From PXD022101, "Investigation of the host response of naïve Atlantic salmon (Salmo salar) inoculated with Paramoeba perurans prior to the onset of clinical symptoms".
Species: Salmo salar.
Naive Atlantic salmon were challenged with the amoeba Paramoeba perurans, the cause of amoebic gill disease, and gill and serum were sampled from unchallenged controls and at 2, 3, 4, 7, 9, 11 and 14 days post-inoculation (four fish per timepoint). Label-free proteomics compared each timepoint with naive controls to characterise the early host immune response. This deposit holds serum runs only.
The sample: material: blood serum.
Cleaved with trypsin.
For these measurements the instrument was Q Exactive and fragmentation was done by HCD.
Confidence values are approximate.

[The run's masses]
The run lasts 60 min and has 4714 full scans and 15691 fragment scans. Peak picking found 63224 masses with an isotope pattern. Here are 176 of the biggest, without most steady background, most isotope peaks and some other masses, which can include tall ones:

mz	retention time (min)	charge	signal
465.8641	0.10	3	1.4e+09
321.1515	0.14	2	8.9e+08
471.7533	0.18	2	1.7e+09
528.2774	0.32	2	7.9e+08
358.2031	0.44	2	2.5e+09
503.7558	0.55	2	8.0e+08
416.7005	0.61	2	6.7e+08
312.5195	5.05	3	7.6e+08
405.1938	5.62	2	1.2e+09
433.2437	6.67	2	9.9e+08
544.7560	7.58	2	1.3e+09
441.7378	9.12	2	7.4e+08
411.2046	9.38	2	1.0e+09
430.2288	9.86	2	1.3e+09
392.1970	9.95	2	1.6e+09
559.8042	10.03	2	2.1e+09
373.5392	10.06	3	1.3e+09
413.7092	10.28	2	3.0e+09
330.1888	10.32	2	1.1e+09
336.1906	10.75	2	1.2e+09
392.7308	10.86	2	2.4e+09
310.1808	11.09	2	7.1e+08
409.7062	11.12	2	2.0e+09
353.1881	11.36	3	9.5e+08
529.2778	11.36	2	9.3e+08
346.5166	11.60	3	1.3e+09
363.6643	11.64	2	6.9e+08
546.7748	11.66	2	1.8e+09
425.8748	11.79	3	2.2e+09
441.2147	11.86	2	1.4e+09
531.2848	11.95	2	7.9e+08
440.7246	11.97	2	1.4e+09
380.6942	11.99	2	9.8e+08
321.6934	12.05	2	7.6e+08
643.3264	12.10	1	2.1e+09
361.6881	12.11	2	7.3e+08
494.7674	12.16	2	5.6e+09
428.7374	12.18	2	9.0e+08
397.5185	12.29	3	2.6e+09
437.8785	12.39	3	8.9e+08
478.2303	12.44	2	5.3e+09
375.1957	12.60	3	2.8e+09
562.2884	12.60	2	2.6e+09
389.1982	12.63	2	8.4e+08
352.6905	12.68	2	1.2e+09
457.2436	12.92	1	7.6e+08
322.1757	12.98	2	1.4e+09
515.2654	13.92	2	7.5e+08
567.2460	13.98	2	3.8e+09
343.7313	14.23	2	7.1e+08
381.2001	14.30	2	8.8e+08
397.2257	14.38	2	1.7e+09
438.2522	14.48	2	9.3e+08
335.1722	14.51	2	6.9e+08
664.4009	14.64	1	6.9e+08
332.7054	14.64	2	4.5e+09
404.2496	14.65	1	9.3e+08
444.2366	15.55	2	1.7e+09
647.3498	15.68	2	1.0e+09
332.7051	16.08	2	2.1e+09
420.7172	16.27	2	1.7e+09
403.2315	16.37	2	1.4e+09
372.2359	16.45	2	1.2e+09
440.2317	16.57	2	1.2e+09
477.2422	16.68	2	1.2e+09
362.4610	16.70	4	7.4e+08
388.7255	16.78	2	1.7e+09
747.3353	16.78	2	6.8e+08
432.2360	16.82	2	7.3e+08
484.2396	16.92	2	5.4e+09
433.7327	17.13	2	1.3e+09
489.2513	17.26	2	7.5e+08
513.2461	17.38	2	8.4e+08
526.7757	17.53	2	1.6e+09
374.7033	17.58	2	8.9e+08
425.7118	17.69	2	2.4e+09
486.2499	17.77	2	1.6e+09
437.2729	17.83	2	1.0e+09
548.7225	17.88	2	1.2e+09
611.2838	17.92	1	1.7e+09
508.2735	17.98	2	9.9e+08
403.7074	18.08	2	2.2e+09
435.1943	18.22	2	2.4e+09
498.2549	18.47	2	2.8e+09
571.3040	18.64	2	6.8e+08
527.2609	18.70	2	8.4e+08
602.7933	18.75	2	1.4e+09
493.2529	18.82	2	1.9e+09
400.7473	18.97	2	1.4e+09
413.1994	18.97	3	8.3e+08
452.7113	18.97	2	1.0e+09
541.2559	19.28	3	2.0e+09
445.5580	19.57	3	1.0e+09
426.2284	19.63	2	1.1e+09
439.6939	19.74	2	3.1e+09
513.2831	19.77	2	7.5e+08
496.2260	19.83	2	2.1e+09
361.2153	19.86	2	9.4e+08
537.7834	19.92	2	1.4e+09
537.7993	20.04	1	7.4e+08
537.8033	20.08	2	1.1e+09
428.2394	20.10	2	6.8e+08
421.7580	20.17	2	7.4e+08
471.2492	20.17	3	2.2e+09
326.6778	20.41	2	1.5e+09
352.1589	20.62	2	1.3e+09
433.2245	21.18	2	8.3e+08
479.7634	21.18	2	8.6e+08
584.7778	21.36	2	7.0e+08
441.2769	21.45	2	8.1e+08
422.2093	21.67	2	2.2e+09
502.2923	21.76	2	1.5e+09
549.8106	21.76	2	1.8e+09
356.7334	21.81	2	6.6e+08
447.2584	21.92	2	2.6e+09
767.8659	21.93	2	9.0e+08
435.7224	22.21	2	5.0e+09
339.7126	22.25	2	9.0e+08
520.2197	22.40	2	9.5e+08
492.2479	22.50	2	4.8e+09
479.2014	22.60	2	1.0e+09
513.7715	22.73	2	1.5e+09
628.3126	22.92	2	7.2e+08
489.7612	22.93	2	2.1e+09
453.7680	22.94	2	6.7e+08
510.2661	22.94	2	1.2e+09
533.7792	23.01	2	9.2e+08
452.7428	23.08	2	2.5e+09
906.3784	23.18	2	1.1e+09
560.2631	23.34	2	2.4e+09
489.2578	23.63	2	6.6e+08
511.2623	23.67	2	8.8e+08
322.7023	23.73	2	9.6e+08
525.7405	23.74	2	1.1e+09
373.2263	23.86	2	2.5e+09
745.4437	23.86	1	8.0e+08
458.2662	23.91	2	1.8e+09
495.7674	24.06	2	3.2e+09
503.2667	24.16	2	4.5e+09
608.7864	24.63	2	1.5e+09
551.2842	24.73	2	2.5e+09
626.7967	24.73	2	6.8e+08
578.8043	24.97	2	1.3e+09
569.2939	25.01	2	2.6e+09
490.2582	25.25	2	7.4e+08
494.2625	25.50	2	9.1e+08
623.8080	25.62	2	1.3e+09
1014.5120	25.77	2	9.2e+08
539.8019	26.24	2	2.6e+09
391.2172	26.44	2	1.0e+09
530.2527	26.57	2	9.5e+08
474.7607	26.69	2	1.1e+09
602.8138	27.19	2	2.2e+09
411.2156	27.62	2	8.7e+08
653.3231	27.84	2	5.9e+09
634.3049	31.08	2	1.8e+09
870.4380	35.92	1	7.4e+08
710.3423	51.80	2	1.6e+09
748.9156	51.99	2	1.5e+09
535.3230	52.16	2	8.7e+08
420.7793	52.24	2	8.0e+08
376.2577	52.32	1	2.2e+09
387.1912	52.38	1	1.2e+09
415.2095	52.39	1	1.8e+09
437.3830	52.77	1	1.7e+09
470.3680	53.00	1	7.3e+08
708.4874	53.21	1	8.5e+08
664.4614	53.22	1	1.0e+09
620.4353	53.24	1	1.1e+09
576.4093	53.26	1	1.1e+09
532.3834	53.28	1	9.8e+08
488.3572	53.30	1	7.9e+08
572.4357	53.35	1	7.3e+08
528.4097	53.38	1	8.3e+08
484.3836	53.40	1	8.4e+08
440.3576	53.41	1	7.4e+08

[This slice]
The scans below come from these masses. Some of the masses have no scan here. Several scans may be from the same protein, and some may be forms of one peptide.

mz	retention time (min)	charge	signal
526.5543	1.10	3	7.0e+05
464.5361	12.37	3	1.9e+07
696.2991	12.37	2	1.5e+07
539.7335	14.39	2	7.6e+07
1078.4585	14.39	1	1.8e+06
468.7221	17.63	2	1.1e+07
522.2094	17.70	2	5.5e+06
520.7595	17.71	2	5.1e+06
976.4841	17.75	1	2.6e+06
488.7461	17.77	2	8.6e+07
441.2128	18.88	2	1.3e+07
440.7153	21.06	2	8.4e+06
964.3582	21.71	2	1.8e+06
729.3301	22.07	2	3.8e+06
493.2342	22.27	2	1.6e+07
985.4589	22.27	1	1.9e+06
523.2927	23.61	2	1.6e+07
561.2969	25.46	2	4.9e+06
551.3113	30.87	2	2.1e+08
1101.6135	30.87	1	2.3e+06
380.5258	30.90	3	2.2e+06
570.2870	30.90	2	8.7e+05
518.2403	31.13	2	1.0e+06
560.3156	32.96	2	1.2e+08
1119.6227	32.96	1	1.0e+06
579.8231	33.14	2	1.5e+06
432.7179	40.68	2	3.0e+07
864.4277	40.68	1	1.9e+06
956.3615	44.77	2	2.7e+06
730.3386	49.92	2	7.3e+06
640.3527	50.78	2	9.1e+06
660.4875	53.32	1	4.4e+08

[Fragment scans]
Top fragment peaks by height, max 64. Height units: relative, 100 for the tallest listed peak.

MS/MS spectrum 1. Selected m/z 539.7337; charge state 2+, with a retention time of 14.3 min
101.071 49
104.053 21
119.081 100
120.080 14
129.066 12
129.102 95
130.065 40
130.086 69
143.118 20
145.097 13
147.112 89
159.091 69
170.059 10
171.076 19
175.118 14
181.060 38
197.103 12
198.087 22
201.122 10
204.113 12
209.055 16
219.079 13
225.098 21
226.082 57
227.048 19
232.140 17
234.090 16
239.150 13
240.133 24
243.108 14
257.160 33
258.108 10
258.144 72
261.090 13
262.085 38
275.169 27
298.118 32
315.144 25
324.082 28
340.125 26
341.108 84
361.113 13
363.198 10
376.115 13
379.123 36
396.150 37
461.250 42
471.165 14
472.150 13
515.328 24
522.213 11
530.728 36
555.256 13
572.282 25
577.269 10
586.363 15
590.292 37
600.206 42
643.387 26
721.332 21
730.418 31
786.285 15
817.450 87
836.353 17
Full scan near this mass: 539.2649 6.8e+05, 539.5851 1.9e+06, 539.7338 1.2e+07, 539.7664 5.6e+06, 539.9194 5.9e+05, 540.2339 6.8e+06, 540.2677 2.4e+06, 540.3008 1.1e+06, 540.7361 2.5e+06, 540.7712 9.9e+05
Identified fragments: y(1) +K 147.112, y(2) +Q 275.169, y(3) +W 461.250, y(4) +E 590.292, y(5) +M 721.332, y(6) +D 836.353, b(2) +QN 243.108, y(1)-18 129.102, y(1)-17 130.086, y(2)-18 257.160, y(2)-17 258.144, y(4)-18 572.282, b(2)-18 225.098, b(2)-17 226.082, b(3)-18 340.125, b(3)-17 341.108, b(4)-18 471.165, b(4)-17 472.150, b(5)-18 600.206, b(6)-18 786.285, a(1) 101.071, prec-18(2+) 530.728, int ME 261.090, int WQ 315.144, int DME 376.115, imm(M) 104.053, imm(W) 159.091
Matches:
#1 QNDMEWQK (confident)
Source protein: Plasma protease C1 inhibitor (LOC106602690, A0A1S3RGH0)

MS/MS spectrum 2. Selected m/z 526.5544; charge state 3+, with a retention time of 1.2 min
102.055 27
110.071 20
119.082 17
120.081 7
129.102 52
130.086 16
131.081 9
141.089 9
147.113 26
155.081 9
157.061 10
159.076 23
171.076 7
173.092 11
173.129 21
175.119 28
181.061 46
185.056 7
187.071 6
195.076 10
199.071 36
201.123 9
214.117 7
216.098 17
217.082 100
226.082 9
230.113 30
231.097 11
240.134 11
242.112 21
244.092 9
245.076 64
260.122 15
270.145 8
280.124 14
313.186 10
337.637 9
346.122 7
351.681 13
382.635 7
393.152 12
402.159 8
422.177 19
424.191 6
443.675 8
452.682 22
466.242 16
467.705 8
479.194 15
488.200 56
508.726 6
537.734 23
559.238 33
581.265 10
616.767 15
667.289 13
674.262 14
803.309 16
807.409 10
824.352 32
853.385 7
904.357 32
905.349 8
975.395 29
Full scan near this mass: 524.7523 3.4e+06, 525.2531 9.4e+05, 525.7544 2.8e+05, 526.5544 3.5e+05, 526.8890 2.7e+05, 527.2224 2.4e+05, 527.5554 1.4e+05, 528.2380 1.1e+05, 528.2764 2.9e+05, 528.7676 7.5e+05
Identified fragments: y(1) +R 175.119, y(3) +SC[+57.0215] 422.177, y(4) +H 559.238, y(4)(2+) 280.124, y(5) +D 674.262, y(5)(2+) 337.637, y(6) +E 803.309, y(6)(2+) 402.159, y(7) +T 904.357, y(7)(2+) 452.682, y(8) +A 975.395, y(8)(2+) 488.200, y(9)(2+) +V 537.734, y(11)(2+) +GT 616.767, y(12)(2+) +T 667.289, b(2) +DE 245.076, b(3) +T 346.122, y(6)-18(2+) 393.152, y(7)-18(2+) 443.675, y(8)-18(2+) 479.194, a(2) 217.082, int TG-28 131.081, int AT-18 155.081, int TG 159.076, int AT 173.092, int TV-28 173.129, int TV 201.123, int ET 231.097, int TGT-18 242.112, int TGT 260.122, imm(E) 102.055, imm(H) 110.071
Matches:
#1 DETGTVATEDHSC[+57.0215]R (confident)
Source protein: Alpha-2-antiplasmin-like (LOC106603572, A0A1S3RM62)

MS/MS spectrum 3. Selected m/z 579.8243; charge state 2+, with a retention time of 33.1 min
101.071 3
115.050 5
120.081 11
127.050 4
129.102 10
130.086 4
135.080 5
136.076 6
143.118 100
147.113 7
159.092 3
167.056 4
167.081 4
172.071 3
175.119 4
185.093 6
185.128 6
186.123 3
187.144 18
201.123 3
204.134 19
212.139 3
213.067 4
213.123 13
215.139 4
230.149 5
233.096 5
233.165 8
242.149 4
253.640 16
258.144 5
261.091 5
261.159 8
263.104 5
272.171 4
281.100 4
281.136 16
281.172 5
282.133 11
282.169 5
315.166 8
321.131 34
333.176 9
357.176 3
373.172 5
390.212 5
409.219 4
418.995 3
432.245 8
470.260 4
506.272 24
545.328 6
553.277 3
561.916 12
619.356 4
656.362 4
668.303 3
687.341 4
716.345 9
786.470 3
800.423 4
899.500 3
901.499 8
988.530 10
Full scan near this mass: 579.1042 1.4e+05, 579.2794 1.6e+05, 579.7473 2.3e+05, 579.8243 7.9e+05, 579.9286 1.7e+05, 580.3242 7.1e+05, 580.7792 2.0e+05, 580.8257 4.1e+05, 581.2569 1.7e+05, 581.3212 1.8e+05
Identified fragments: y(1) +K 147.113, y(2) +G 204.134, y(3) +E 333.176, y(4) +V 432.245, y(5) +L 545.328, y(7) +LQ 786.470, y(8) +D 901.499, y(9) +S 988.530, b(2) +[+57.0215]-LS 258.144, b(3) +D 373.172, y(1)-18 129.102, y(1)-17 130.086, y(2)-18 186.123, y(3)-18 315.166, y(6)-17 656.362, a(1) 143.118, a(2) 230.149, int DLQ 357.176, int DLQL 470.260, imm(Q) 101.071
Matches:
#1 [+57.0215]-LSDLQLVEGK (fairly confident)
Source protein: Plasma protease C1 inhibitor (LOC106602690, A0A1S3RGH0)

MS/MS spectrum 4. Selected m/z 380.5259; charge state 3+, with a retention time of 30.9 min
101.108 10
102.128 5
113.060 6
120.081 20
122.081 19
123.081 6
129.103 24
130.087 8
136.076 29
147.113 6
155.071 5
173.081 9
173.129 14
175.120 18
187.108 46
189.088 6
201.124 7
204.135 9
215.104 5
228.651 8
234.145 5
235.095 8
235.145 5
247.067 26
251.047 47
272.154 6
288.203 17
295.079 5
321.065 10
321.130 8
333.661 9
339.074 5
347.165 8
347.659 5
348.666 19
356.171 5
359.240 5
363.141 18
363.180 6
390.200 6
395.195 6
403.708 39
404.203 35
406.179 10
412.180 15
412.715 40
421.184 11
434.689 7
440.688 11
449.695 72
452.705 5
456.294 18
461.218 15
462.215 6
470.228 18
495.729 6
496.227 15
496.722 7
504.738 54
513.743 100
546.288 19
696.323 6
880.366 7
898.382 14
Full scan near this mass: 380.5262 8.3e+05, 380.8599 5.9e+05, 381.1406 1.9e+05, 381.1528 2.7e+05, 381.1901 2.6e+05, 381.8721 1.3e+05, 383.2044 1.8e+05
Identified fragments: y(1) +K 147.113, y(2) +G 204.135, y(6)(2+) 356.171, y(7)(2+) +L 412.715, y(8)(2+) +D 470.228, y(9)(2+) +S 513.743, b(2) +LS 201.124, y(1)-18 129.103, y(1)-17 130.087, y(2)-17 187.108, y(6)-18(2+) 347.165, y(6)-17(2+) 347.659, y(7)-18(2+) 403.708, y(7)-17(2+) 404.203, y(8)-18(2+) 461.218, y(9)-18(2+) 504.738, a(2) 173.129, imm(K) 101.108
Matches:
#1 LSDLQLVEGK, carrying a calcium ion in place of two protons (+37.947 Da) at an undetermined site (fairly confident)
Source protein: Plasma protease C1 inhibitor (LOC106602690, A0A1S3RGH0)

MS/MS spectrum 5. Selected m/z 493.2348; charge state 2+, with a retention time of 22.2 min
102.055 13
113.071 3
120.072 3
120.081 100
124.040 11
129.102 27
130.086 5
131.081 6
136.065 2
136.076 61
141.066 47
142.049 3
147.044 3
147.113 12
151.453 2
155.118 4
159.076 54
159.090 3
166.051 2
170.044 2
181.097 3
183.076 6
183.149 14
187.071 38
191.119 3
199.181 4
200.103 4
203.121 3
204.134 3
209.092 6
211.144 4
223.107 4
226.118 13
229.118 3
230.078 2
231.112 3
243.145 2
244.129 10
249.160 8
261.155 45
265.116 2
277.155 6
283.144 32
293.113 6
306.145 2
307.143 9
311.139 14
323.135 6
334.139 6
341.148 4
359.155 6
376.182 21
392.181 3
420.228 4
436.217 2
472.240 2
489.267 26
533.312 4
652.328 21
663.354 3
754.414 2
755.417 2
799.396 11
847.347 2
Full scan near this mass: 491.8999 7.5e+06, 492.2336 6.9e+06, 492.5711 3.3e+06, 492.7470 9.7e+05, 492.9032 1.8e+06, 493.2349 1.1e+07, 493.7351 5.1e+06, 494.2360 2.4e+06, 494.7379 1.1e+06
Identified fragments: y(1) +K 147.113, y(2) +N 261.155, y(3) +D 376.182, y(4) +L 489.267, y(5) +Y 652.328, y(6) +F 799.396, b(2) +GE 187.071, b(3) +F 334.139, y(1)-18 129.102, y(1)-17 130.086, y(2)-18 243.145, y(2)-17 244.129, y(3)-17 359.155, y(4)-17 472.240, a(2) 159.076, a(3) 306.145, int LD 229.118, int DN 230.078, int YL-28 249.160, int YL 277.155, int FY-28 283.144, int FY 311.139, int YLD 392.181, imm(E) 102.055, imm(F) 120.081, imm(Y) 136.076
Matches:
#1 GEFYLDNK (confident)
Source protein: a variant or close relative of Alpha-2-antiplasmin-like (LOC106603572, A0A1S3RM62)

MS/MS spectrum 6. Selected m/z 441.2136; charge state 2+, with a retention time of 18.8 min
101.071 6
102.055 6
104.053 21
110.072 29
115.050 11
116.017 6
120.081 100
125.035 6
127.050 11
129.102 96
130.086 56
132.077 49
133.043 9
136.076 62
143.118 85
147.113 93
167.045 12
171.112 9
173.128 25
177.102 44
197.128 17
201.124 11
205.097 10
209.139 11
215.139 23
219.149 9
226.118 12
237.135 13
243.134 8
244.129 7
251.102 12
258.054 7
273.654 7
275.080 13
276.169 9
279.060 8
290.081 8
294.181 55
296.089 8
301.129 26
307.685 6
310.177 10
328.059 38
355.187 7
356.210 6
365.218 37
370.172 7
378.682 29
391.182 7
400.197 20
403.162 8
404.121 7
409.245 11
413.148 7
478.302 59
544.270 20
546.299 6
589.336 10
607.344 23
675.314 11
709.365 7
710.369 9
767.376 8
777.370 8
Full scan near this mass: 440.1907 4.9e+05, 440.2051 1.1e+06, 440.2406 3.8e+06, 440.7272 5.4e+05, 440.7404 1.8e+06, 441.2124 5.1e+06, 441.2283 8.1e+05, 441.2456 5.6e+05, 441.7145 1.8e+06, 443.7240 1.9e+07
Identified fragments: y(1) +K 147.113, y(2) +F 294.181, y(3) +A 365.218, y(4) +L 478.302, y(5) +E 607.344, y(6) +C[+57.0215] 767.376, b(2) +NC[+57.0215] 275.080, b(3) +E 404.121, y(1)-18 129.102, y(1)-17 130.086, y(2)-18 276.169, y(5)-18 589.336, b(2)-17 258.054, int C[+57.0215]EL 403.162, imm(E) 102.055, imm(F) 120.081, imm(C(cam)) 133.043
Matches:
#1 NC[+57.0215]ELAFK (confident)
Source protein: Coagulation factor VII (f7, A0A1S3MXD2)

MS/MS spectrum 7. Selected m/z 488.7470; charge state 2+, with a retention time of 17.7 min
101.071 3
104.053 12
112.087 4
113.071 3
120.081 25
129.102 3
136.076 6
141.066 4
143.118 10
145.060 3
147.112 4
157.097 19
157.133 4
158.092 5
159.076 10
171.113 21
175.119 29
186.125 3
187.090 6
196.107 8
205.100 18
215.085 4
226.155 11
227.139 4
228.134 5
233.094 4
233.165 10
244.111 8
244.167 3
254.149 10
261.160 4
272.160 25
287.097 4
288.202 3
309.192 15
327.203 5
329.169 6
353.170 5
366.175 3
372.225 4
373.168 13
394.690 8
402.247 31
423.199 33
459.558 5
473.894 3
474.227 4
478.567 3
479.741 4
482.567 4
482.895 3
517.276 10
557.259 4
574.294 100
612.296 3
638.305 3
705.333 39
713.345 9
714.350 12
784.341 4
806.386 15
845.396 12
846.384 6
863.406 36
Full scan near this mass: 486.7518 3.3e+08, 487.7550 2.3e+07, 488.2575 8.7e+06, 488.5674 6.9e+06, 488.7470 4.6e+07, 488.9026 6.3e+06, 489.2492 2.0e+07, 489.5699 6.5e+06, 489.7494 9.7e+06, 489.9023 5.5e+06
Identified fragments: y(1) +R 175.119, y(2) +L 288.202, y(3) +N 402.247, y(4) +D 517.276, y(5) +G 574.294, y(6) +M 705.333, y(6)(2+) 353.170, y(7) +T 806.386, y(8) +G 863.406, b(2) +LG 171.113, b(3) +T 272.160, y(1)-17 158.092, y(5)-17 557.259, y(7)-18(2+) 394.690, y(8)-18 845.396, y(8)-17 846.384, y(8)-18(2+) 423.199, b(3)-18 254.149, a(2) 143.118, a(3) 244.167, prec-18(2+) 479.741, int GT-18 141.066, int GT 159.076, int TM-28 205.100, int TM-18 215.085, int NL 228.134, int TM 233.094, int GDN 287.097, imm(M) 104.053, imm(R-17) 112.087
Matches:
#1 LGTMGDNLR (confident)
Source protein: Complement C1q-like protein 2 isoform X1 (LOC106601034, A0A1S3R8C1)

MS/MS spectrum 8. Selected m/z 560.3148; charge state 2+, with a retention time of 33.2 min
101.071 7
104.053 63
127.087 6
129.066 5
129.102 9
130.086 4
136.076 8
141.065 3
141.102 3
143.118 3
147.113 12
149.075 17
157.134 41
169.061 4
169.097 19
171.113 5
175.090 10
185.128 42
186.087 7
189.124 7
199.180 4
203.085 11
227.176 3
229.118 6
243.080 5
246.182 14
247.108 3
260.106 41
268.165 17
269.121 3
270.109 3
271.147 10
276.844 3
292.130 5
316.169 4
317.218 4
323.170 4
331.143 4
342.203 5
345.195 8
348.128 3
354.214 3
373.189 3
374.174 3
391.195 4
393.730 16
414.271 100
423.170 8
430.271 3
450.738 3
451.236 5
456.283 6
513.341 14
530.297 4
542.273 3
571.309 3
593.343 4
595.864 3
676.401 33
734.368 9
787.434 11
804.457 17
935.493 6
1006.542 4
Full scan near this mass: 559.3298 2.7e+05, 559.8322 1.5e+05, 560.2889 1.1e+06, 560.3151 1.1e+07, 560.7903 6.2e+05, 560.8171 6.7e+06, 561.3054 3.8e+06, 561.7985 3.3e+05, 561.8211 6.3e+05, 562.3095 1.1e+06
Identified fragments: y(1) +K 147.113, y(2) +V 246.182, y(3) +A 317.218, y(4) +P 414.271, y(5) +V 513.341, y(6) +Y 676.401, y(7) +Q 804.457, y(8) +M 935.493, y(9) +A 1006.542, b(2) +LA 185.128, b(3) +M 316.169, y(1)-18 129.102, y(1)-17 130.086, y(7)-17 787.434, a(2) 157.134, int PA-28 141.102, int AV-28 143.118, int PA 169.097, int AV 171.113, int AM-28 175.090, int AM 203.085, int MQ 260.106, int VPA 268.165, int QY 292.130, int AMQ 331.143, int QYV 391.195, int MQY 423.170, imm(Q) 101.071, imm(M) 104.053, imm(Y) 136.076
Matches:
#1 LAMQYVPAVK (confident)
Source protein: Plasma protease C1 inhibitor (LOC106602690, A0A1S3RGH0)

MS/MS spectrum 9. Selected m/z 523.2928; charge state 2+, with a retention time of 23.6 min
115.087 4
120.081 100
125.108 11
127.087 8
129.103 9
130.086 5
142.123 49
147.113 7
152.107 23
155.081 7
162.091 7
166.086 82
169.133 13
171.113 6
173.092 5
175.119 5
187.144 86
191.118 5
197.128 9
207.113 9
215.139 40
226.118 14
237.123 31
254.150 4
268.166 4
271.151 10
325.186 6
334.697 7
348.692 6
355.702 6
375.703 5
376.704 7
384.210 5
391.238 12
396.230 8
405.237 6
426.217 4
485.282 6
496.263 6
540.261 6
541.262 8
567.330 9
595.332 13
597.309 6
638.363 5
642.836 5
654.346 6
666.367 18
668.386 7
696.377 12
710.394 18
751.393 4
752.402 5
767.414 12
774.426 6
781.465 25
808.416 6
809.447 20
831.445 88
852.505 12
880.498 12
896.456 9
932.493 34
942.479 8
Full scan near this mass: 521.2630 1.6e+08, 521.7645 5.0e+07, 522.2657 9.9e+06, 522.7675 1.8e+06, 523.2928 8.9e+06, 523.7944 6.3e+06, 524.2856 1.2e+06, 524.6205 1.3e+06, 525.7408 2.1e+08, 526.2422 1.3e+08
Identified fragments: y(1) +F 166.086, y(2) +A 237.123, y(7) 774.426, y(8) +G 831.445, y(9) +T 932.493, b(2) +LT 215.139, b(5) +GGR 485.282, b(7) +PQ 710.394, b(7)(2+) 355.702, b(8)(2+) +V 405.237, b(9) +A 880.498, b(2)-18 197.128, b(3)-18 254.150, b(8)-18(2+) 396.230, a(2) 187.144, a(9) 852.505, int VA 171.113, int PQ 226.118, int GGR 271.151, int PQV 325.186, imm(F) 120.081
Matches:
#1 LTGGRPQVAF (confident)
Source protein: Complement C1q-like protein 2 isoform X1 (LOC106601034, A0A1S3R8C1)

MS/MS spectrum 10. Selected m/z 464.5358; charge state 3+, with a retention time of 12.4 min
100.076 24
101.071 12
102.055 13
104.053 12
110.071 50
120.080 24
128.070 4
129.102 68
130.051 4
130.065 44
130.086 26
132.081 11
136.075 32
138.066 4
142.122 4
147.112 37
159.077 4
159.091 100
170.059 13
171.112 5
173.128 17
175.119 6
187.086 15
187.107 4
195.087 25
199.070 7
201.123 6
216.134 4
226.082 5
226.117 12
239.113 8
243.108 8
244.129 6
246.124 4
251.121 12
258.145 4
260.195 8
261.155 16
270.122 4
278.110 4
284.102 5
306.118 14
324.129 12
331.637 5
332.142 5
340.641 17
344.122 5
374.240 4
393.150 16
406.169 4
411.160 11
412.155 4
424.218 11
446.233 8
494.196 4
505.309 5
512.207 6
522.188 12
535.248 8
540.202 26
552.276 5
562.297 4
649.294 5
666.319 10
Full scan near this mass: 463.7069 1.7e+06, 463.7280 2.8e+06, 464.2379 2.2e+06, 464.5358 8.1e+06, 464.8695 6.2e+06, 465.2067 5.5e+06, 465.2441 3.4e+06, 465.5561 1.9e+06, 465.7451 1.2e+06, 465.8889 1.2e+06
Identified fragments: y(1) +K 147.112, y(2) +N 261.155, y(3) +Y 424.218, y(4) +Q 552.276, y(5) +N 666.319, b(2) +HG 195.087, b(3) +E 324.129, b(4) +S 411.160, b(5) +E 540.202, y(1)-18 129.102, y(1)-17 130.086, y(2)-17 244.129, y(4)-17 535.248, y(5)-17 649.294, b(3)-18 306.118, b(4)-18 393.150, b(5)-18 522.188, b(7)-17(2+) 412.155, a(5) 512.207, int NQ 243.108, int YN 278.110, int NQY 406.169, imm(Q) 101.071, imm(E) 102.055, imm(H) 110.071, imm(Y) 136.075, imm(W) 159.091
Matches:
#1 HGESEWNQYNK (confident)
Source protein: Phosphoglycerate mutase (LOC100194644, B5DGT9)

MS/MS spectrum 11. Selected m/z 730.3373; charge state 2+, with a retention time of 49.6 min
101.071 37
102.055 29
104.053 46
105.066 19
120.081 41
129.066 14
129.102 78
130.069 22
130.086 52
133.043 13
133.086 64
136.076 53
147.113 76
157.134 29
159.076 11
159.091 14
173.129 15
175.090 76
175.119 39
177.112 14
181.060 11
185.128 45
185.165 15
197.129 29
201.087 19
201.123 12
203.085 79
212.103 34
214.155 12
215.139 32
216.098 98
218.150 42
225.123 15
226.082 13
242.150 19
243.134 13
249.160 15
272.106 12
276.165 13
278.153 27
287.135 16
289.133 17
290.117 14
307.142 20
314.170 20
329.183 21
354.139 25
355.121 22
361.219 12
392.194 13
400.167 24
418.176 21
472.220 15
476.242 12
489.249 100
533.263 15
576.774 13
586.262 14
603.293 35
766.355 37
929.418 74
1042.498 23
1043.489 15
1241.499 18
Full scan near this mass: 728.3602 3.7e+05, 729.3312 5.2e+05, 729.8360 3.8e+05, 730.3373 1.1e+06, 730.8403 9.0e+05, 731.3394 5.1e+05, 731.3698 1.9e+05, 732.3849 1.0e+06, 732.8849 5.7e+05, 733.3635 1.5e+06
Identified fragments: y(1) +K 147.113, y(2) +M 278.153, y(3) +N 392.194, y(4) +P 489.249, y(5) +N 603.293, y(6) +Y 766.355, y(7) +Y 929.418, y(8) +I 1042.498, b(2) +MA 203.085, b(3) +S 290.117, b(4) +Q 418.176, y(1)-18 129.102, y(1)-17 130.086, y(4)-17 472.220, y(5)-17 586.262, b(3)-18 272.106, b(4)-18 400.167, a(2) 175.090, int AS 159.076, int NP 212.103, int QI-28 214.155, int SQ 216.098, int QI 242.150, int ASQ 287.135, int SQI 329.183, imm(Q) 101.071, imm(M) 104.053, imm(Y) 136.076
Matches:
#1 MASQIYYNPNMK (confident)
Source protein: Plasma protease C1 inhibitor (LOC106602690, A0A1S3RGH0)

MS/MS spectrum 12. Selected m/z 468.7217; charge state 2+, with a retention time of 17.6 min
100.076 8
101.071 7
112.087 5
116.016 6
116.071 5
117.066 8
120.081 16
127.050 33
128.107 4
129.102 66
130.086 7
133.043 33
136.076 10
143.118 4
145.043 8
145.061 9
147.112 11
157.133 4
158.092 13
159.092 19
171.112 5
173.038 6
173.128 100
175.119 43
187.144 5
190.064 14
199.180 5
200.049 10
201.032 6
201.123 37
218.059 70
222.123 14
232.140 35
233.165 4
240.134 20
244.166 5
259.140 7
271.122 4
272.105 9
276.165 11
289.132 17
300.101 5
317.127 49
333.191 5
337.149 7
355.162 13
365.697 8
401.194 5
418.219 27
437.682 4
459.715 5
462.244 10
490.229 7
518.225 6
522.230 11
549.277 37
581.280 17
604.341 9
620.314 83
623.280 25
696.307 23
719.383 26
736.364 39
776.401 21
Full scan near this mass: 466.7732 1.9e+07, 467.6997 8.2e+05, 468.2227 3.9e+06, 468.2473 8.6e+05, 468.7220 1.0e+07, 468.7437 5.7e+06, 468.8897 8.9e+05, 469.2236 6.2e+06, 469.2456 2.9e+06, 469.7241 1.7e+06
Identified fragments: y(1) +R 175.119, y(2) +T 276.165, y(3) +W 462.244, y(4) +S 549.277, y(5) +A 620.314, y(6) +V 719.383, y(7) +G 776.401, b(2) +C[+57.0215]G 218.059, b(3) +V 317.127, y(1)-17 158.092, y(2)-17 259.140, b(2)-18 200.049, a(1) 133.043, a(2) 190.064, a(3) 289.132, prec-18(2+) 459.715, int VA-28 143.118, int VA 171.112, imm(R-17) 112.087, imm(W) 159.092
Matches:
#1 C[+57.0215]GVASWTR (confident)
Source protein: Uncharacterized protein si:ch211-183d21.1 (si:ch211-183d21.1, A0A1S3NFZ3)

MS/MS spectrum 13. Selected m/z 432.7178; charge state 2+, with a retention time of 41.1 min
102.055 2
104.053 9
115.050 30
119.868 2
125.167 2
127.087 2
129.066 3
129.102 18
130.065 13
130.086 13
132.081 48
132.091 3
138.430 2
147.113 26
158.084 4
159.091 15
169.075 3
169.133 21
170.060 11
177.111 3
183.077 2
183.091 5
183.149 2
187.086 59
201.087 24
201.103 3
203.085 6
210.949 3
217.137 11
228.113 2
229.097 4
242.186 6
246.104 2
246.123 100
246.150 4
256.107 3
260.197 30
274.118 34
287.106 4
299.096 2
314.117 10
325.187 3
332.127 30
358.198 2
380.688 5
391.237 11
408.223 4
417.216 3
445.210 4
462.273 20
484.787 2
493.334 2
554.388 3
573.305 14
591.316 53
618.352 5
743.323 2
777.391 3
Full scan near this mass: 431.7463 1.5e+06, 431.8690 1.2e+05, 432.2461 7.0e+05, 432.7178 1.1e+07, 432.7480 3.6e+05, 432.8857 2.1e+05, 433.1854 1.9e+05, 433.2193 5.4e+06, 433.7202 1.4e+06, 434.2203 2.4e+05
Identified fragments: y(1) +K 147.113, y(2) +L 260.197, y(3) +M 391.237, y(4) +A 462.273, y(5) +E 591.316, y(6) +W 777.391, b(2) +SW 274.118, y(1)-18 129.102, y(1)-17 130.086, y(2)-18 242.186, y(5)-18 573.305, y(6)-17(2+) 380.688, b(2)-18 256.107, a(2) 246.123, int EA-18 183.077, int EA 201.087, int AM 203.085, int EAM-18 314.117, int EAM 332.127, int EAML 445.210, imm(E) 102.055, imm(M) 104.053, imm(W) 159.091
Matches:
#1 SWEAMLK (confident)
Source protein: Plasma protease C1 inhibitor (LOC106602690, A0A1S3RGH0)

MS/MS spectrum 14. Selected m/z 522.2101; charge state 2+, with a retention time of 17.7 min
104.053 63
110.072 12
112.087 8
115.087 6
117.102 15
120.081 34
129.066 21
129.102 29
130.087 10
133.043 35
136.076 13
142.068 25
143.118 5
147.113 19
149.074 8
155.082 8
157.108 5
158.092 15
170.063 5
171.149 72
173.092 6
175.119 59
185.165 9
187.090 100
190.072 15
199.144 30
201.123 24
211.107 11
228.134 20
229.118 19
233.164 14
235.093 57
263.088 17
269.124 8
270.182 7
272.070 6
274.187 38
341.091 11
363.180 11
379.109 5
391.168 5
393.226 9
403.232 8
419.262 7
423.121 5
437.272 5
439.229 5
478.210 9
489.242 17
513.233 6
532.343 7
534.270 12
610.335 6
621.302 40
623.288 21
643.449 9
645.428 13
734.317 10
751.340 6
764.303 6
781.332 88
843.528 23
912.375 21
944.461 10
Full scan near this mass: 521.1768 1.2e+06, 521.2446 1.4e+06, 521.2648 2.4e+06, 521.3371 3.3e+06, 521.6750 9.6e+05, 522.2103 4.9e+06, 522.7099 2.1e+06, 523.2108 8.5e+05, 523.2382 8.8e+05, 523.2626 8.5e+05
Identified fragments: y(1) +R 175.119, y(2) +V 274.187, y(3) +E 403.232, y(4) +M 534.270, y(5) +S 621.302, y(6) +C[+57.0215] 781.332, y(6)(2+) 391.168, y(7) +M 912.375, b(2) +MM 263.088, b(3) +C[+57.0215] 423.121, y(1)-18 157.108, y(1)-17 158.092, y(6)-17 764.303, a(2) 235.093, int MC[+57.0215]S 379.109, imm(M) 104.053, imm(R-17) 112.087, imm(C(cam)) 133.043
Matches:
#1 MMC[+57.0215]SMEVR (confident)
Source protein: Cathelicidin antimicrobial peptide (CATH-2, Q49TU5)

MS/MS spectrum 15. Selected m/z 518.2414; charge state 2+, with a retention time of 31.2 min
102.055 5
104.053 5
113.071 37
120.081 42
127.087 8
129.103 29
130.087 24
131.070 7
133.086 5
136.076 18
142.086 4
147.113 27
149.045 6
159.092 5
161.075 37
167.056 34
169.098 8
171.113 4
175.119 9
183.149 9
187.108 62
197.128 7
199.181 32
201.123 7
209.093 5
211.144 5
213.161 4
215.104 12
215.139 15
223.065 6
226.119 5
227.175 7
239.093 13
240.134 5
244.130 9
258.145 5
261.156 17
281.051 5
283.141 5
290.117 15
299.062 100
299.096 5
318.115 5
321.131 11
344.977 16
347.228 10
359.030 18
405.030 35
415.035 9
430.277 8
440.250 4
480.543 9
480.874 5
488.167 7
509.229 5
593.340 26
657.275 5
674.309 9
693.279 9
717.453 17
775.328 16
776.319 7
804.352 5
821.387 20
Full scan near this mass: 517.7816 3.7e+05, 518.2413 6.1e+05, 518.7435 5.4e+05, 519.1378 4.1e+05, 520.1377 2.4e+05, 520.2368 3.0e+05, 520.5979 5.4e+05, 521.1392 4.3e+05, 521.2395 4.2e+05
Identified fragments: y(1) +K 147.113, y(2) +N 261.156, y(5) +YLD[+21.9819] 674.309, y(6) +F 821.387, b(2) +DV 215.104, b(6) 775.328, y(1)-18 129.103, y(1)-17 130.087, y(2)-17 244.130, y(5)-17 657.275, y(6)-17 804.352, a(2) 187.108, prec-18(2+) 509.229, imm(F) 120.081, imm(Y) 136.076
Matches:
#1 DVFYLDNK with a sodium ion in place of a proton (+21.982 Da); the site is not settled (fairly confident)
Source protein: Alpha-2-antiplasmin-like (LOC106603572, A0A1S3RM62)

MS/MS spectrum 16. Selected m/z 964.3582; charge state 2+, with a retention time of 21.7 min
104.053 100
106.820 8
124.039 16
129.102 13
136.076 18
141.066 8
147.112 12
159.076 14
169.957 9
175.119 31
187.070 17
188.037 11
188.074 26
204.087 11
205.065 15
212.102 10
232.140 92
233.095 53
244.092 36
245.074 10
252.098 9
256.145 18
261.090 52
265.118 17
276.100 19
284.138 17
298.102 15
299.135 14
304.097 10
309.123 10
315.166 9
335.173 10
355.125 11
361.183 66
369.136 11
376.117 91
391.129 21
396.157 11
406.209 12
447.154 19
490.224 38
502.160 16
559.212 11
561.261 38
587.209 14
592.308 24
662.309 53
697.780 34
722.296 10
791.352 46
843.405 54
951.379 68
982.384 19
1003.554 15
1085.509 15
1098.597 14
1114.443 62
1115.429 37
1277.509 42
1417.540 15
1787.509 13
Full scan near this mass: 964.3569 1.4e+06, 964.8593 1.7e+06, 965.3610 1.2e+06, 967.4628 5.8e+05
Identified fragments: y(1) +R 175.119, y(2) +G 232.140, y(3) +E 361.183, y(4) +E 490.224, y(5) +A 561.261, y(6) +T 662.309, y(7) +E 791.352, y(8) +C[+57.0215] 951.379, y(9) +Y 1114.443, y(10) +Y 1277.509, b(2) +ME 261.090, b(3) +D 376.117, b(4) +A 447.154, b(6)-64 587.209, a(2) 233.095, int DA-28 159.076, int DA 187.070, int GM[+15.9949] 205.065, int DAG 244.092, int AGM[+15.9949] 276.100, int C[+57.0215]ET 391.129, imm(M) 104.053, imm(Y) 136.076
Matches:
#1 MEDAGM[+15.9949]YYC[+57.0215]ETAEEGR (confident)
Source protein: Plasma protease C1 inhibitor (LOC106602690, A0A1S3RGH0)

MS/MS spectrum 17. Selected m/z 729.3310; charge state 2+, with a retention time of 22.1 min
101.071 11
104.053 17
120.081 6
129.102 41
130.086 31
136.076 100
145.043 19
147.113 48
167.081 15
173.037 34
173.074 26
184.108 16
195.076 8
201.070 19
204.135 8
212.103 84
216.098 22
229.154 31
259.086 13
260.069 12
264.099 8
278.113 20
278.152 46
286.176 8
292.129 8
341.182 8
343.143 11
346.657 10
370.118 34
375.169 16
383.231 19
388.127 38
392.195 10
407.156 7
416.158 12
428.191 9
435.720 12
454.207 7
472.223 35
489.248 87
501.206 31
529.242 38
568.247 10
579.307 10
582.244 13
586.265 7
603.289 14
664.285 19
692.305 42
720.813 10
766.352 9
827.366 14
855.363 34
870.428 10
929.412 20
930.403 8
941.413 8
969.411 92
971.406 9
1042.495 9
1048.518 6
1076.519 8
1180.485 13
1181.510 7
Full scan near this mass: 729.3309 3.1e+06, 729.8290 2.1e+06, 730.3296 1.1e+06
Against scan 11, this peptide measures about 2.01 Da lighter. Recurring here: scan 11's y(1), y(2), y(3), y(4), y(5), y(6), y(7) and y(8). Shifted by that mass: scan 11's b(4) to 416.158.
Identified fragments: y(1) +K 147.113, y(2) +M 278.152, y(3) +N 392.195, y(4) +P 489.248, y(5) +N 603.289, y(6) +Y 766.352, y(7) +Y 929.412, y(8) +I 1042.495, b(4) 416.158, b(5) +I 529.242, b(6) +Y 692.305, b(7) +Y 855.363, b(8) +N 969.411, y(1)-18 129.102, y(1)-17 130.086, y(3)-17 375.169, y(4)-17 472.223, y(5)-17 586.265, b(2)-18 201.070, a(8) 941.413, prec-17(2+) 720.813, int NP-28 184.108, int NP 212.103, int YN 278.113, int PNM 343.143, imm(Q) 101.071, imm(M) 104.053, imm(Y) 136.076
Matches:
#1 M[+15.9949]AS[-18.0106]QIYYNPNMK (leaning)
Source protein: Plasma protease C1 inhibitor (LOC106602690, A0A1S3RGH0), if the peptide is right

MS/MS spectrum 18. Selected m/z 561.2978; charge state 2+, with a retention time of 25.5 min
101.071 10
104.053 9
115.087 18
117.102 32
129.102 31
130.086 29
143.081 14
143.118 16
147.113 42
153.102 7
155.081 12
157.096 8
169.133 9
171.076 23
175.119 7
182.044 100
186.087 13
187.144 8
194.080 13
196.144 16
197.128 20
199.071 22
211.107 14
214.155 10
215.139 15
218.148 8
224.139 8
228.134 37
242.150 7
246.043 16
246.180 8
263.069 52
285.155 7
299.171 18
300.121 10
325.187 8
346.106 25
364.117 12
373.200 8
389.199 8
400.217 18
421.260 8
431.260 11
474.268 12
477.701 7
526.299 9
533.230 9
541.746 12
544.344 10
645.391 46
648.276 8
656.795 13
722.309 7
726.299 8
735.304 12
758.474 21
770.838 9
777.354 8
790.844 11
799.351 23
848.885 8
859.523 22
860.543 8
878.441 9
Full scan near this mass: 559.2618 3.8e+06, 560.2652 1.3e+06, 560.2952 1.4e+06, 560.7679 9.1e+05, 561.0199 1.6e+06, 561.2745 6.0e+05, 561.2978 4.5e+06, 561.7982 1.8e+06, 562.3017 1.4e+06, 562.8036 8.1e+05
Identified fragments: y(1) +K 147.113, y(2) +V 246.180, y(4) +NA 431.260, y(5) +L 544.344, y(6) +T 645.391, y(7) +I 758.474, y(8) +T 859.523, b(2) +DM[+15.9949] 263.069, b(3) +T 364.117, y(1)-18 129.102, y(1)-17 130.086, y(8)-18(2+) 421.260, b(2)-64 199.071, b(3)-64 300.121, b(3)-18 346.106, int NAV 285.155, int LNA 299.171, int TLNA 400.217, imm(M) 104.053
Matches:
#1 DM[+15.9949]TITLNAVK (confident)
Source protein: a variant or close relative of Plasma protease C1 inhibitor (LOC106602690, A0A1S3RGH0)

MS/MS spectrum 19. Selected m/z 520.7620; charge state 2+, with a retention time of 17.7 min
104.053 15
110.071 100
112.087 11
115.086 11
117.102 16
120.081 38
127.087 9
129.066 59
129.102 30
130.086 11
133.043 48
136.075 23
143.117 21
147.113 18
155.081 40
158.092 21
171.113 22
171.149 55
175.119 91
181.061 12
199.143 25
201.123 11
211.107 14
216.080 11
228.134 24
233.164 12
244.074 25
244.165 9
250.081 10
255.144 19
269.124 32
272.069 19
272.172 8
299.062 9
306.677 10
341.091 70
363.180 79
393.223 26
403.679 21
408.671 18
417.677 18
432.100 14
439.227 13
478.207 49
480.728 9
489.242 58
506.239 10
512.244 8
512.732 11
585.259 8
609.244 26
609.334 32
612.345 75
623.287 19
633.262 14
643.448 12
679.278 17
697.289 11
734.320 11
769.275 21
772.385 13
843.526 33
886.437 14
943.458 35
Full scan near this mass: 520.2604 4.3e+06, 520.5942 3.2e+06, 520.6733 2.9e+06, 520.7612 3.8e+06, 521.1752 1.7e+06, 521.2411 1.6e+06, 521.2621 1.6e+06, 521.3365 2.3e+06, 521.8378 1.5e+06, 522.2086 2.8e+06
Identified fragments: y(1) +R 175.119, y(3) +YT 439.227, y(5) +GI 609.334, y(7) +NY 886.437, y(8) +G 943.458, b(2) +PG 155.081, b(3) +N 269.124, y(1)-17 158.092, b(6)-17 585.259, a(2) 127.087, prec-17(2+) 512.244, imm(R-17) 112.087, imm(Y) 136.075
Matches:
#1 PGNYGIYTR (confident)
Source protein: Coagulation factor VII (f7, A0A1S3MXD2)

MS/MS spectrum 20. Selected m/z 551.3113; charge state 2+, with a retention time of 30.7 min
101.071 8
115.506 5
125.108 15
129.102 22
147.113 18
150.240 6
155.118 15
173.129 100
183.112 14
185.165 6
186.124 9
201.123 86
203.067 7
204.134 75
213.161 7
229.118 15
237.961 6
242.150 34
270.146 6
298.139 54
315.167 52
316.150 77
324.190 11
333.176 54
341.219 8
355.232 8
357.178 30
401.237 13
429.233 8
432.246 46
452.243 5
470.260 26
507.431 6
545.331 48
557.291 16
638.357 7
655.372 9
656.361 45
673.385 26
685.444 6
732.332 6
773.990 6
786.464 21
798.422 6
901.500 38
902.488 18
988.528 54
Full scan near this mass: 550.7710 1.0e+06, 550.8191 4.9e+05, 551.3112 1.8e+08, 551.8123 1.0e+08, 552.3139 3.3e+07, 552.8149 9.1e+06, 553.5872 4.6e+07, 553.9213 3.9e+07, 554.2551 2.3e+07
Relative to scan 3, this peptide measures about 57.03 Da lighter. Recurring here: that scan's y(1), y(2), y(3), y(4), y(5), y(7), y(8) and y(9). Shifted by that mass: that scan's b(2) to 201.123, b(3) to 316.150.
Identified fragments: y(1) +K 147.113, y(2) +G 204.134, y(3) +E 333.176, y(4) +V 432.246, y(5) +L 545.331, y(6) +Q 673.385, y(7) +L 786.464, y(8) +D 901.500, y(9) +S 988.528, b(2) +LS 201.123, b(3) +D 316.150, b(4) +L 429.233, b(5) +Q 557.291, y(1)-18 129.102, y(2)-18 186.124, y(3)-18 315.167, y(6)-18 655.372, y(6)-17 656.361, b(2)-18 183.112, b(3)-18 298.139, a(2) 173.129, a(4) 401.237, int LV-28 185.165, int SD 203.067, int LV 213.161, int DL 229.118, int LQ 242.150, int QLV 341.219, int LQL 355.232, int DLQ 357.178, int DLQL 470.260, imm(Q) 101.071
Matches:
#1 LSDLQLVEGK (confident)
Source protein: Plasma protease C1 inhibitor (LOC106602690, A0A1S3RGH0)

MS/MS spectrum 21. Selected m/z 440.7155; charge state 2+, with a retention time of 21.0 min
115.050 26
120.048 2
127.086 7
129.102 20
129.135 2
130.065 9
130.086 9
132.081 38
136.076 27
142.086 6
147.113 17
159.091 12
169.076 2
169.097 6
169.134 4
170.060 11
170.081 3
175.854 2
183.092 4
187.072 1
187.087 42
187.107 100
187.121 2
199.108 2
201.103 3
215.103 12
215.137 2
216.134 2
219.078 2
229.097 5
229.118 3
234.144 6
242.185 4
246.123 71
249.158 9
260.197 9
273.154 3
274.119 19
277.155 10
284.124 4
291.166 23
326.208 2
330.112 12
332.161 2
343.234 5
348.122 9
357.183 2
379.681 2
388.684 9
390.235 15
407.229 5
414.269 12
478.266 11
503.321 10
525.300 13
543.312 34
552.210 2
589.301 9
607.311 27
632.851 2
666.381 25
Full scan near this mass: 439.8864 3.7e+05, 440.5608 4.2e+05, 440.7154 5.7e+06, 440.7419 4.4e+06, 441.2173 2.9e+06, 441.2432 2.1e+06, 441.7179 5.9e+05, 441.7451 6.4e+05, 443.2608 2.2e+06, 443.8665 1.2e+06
Compared with scan 13, this peptide measures about 16.00 Da heavier. Recurring here: scan 13's b(2), y(1) and y(2). Moved by the same mass: that scan's y(3) to 407.229, y(4) to 478.266, y(5) to 607.311.
Identified fragments: y(1) +K 147.113, y(2) +L 260.197, y(3) +M[+15.9949] 407.229, y(4) +A 478.266, y(5) +E 607.311, b(2) +SW 274.119, y(1)-18 129.102, y(1)-17 130.086, y(2)-18 242.185, y(3)-64 343.234, y(4)-64 414.269, y(5)-64 543.312, y(5)-18 589.301, y(6)-17(2+) 388.684, a(2) 246.123, int EAM[+15.9949]-18 330.112, int AM[+15.9949]L 332.161, int EAM[+15.9949] 348.122, imm(W) 159.091
Matches:
#1 SWEAM[+15.9949]LK (confident)
Source protein: Plasma protease C1 inhibitor (LOC106602690, A0A1S3RGH0)
Another precursor seems to contribute: DVYLVGSK, charge 2, m/z 440.74; its peaks: b(2) 215.103, y(2) 234.144, y(3) 291.166, y(4) 390.235, y(5) 503.321, y(6) 666.381

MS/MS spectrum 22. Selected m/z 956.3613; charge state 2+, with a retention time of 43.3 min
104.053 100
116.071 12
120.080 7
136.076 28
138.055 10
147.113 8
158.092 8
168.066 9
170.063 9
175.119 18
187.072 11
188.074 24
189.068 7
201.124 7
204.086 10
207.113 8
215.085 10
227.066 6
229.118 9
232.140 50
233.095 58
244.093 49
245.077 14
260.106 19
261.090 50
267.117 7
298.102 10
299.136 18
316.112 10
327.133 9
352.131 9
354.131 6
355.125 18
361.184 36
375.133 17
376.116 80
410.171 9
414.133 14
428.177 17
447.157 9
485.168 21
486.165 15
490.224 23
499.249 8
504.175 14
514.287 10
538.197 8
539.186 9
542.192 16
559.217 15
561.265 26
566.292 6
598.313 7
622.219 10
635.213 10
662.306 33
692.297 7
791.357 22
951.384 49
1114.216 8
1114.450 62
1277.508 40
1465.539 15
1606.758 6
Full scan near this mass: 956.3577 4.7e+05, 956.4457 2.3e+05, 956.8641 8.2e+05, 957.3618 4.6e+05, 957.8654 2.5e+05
Relative to scan 16, the neutral mass is about 15.99 Da lighter. Recurring here: scan 16's y(3), y(4), y(5), y(6), y(7), y(8), y(9) and y(10).
Identified fragments: y(1) +R 175.119, y(2) +G 232.140, y(3) +E 361.184, y(4) +E 490.224, y(5) +A 561.265, y(6) +T 662.306, y(7) +E 791.357, y(8) +C[+57.0215] 951.384, y(9) +Y 1114.450, y(10) +Y 1277.508, b(2) +ME 261.090, b(3) +D 376.116, b(4) +A 447.157, b(5) +G 504.175, b(6) +M 635.213, y(1)-17 158.092, b(5)-18 486.165, a(2) 233.095, int DA 187.072, int GM 189.068, int ED-18 227.066, int DAG 244.093, int ED 245.077, int AGM 260.106, int EDA-18 298.102, int YY-28 299.136, int EDA 316.112, int YY 327.133, int GMY 352.131, int DAGM 375.133, imm(M) 104.053, imm(Y) 136.076
Matches:
#1 MEDAGMYYC[+57.0215]ETAEEGR (confident)
Source protein: Plasma protease C1 inhibitor (LOC106602690, A0A1S3RGH0)

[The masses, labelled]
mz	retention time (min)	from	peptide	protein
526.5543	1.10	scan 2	DETGTVATEDHSC[+57.0215]R	Alpha-2-antiplasmin-like (A0A1S3RM62)
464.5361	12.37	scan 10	HGESEWNQYNK	Phosphoglycerate mutase (B5DGT9)
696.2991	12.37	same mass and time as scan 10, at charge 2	HGESEWNQYNK	Phosphoglycerate mutase (B5DGT9)
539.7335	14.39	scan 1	QNDMEWQK	Plasma protease C1 inhibitor (A0A1S3RGH0)
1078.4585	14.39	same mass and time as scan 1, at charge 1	QNDMEWQK	Plasma protease C1 inhibitor (A0A1S3RGH0)
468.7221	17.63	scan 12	C[+57.0215]GVASWTR	si:ch211-183d21.1
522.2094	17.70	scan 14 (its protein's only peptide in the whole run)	MMC[+57.0215]SMEVR	CATH-2 (rests on one peptide)
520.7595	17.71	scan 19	PGNYGIYTR	Coagulation factor VII (A0A1S3MXD2)
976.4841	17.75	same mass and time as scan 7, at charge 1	LGTMGDNLR	Complement C1q-like protein 2 isoform X1 (A0A1S3R8C1)
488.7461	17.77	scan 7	LGTMGDNLR	Complement C1q-like protein 2 isoform X1 (A0A1S3R8C1)
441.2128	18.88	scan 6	NC[+57.0215]ELAFK	Coagulation factor VII (A0A1S3MXD2)
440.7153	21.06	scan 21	SWEAM[+15.9949]LK	Plasma protease C1 inhibitor (A0A1S3RGH0)
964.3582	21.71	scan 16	MEDAGM[+15.9949]YYC[+57.0215]ETAEEGR	Plasma protease C1 inhibitor (A0A1S3RGH0)
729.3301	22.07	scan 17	M[+15.9949]AS[-18.0106]QIYYNPNMK (uncertain)	Plasma protease C1 inhibitor (A0A1S3RGH0), if the peptide is right
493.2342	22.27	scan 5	GEFYLDNK	a variant or close relative of Alpha-2-antiplasmin-like (A0A1S3RM62)
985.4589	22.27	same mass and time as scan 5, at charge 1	GEFYLDNK	a variant or close relative of Alpha-2-antiplasmin-like (A0A1S3RM62)
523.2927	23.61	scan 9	LTGGRPQVAF	Complement C1q-like protein 2 isoform X1 (A0A1S3R8C1)
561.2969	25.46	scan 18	DM[+15.9949]TITLNAVK	a variant or close relative of Plasma protease C1 inhibitor (A0A1S3RGH0)
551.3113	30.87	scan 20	LSDLQLVEGK	Plasma protease C1 inhibitor (A0A1S3RGH0)
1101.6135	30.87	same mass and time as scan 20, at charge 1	LSDLQLVEGK	Plasma protease C1 inhibitor (A0A1S3RGH0)
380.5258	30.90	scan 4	LSDLQLVEGK + a calcium ion in place of two protons (+37.947 Da) (site open)	Plasma protease C1 inhibitor (A0A1S3RGH0)
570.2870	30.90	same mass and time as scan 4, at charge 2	LSDLQLVEGK with a calcium ion in place of two protons (+37.947 Da); the site is not settled	Plasma protease C1 inhibitor (A0A1S3RGH0)
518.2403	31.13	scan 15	DVFYLDNK, carrying a sodium ion in place of a proton (+21.982 Da) at an undetermined site	Alpha-2-antiplasmin-like (A0A1S3RM62)
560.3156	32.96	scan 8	LAMQYVPAVK	Plasma protease C1 inhibitor (A0A1S3RGH0)
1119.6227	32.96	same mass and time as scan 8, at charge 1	LAMQYVPAVK	Plasma protease C1 inhibitor (A0A1S3RGH0)
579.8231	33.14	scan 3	[+57.0215]-LSDLQLVEGK	Plasma protease C1 inhibitor (A0A1S3RGH0)
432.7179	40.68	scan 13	SWEAMLK	Plasma protease C1 inhibitor (A0A1S3RGH0)
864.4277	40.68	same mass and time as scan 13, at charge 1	SWEAMLK	Plasma protease C1 inhibitor (A0A1S3RGH0)
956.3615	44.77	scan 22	MEDAGMYYC[+57.0215]ETAEEGR	Plasma protease C1 inhibitor (A0A1S3RGH0)
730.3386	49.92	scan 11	MASQIYYNPNMK	Plasma protease C1 inhibitor (A0A1S3RGH0)
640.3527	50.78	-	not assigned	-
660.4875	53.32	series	likely a PEG-type polymer or detergent, one of a series 44.026 Da apart in neutral mass	-

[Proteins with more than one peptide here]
- Scans 1, 3, 4, 8, 11, 13, 16, 18, 20, 21 and 22: 7 peptides of Plasma protease C1 inhibitor (LOC106602690, A0A1S3RGH0) or of its close relatives. Scan 17 may belong here too.
- Scans 2, 5 and 15: 3 peptides of Alpha-2-antiplasmin-like (LOC106603572, A0A1S3RM62) or of its close relatives.
- Scans 6 and 19: 2 peptides of Coagulation factor VII (f7, A0A1S3MXD2). These scans cover residues 118-124 and 409-417 of its 459 residues.
- Scans 7 and 9: 2 peptides of Complement C1q-like protein 2 isoform X1 (LOC106601034, A0A1S3R8C1). These scans cover residues 67-75 and 94-103 of its 238 residues.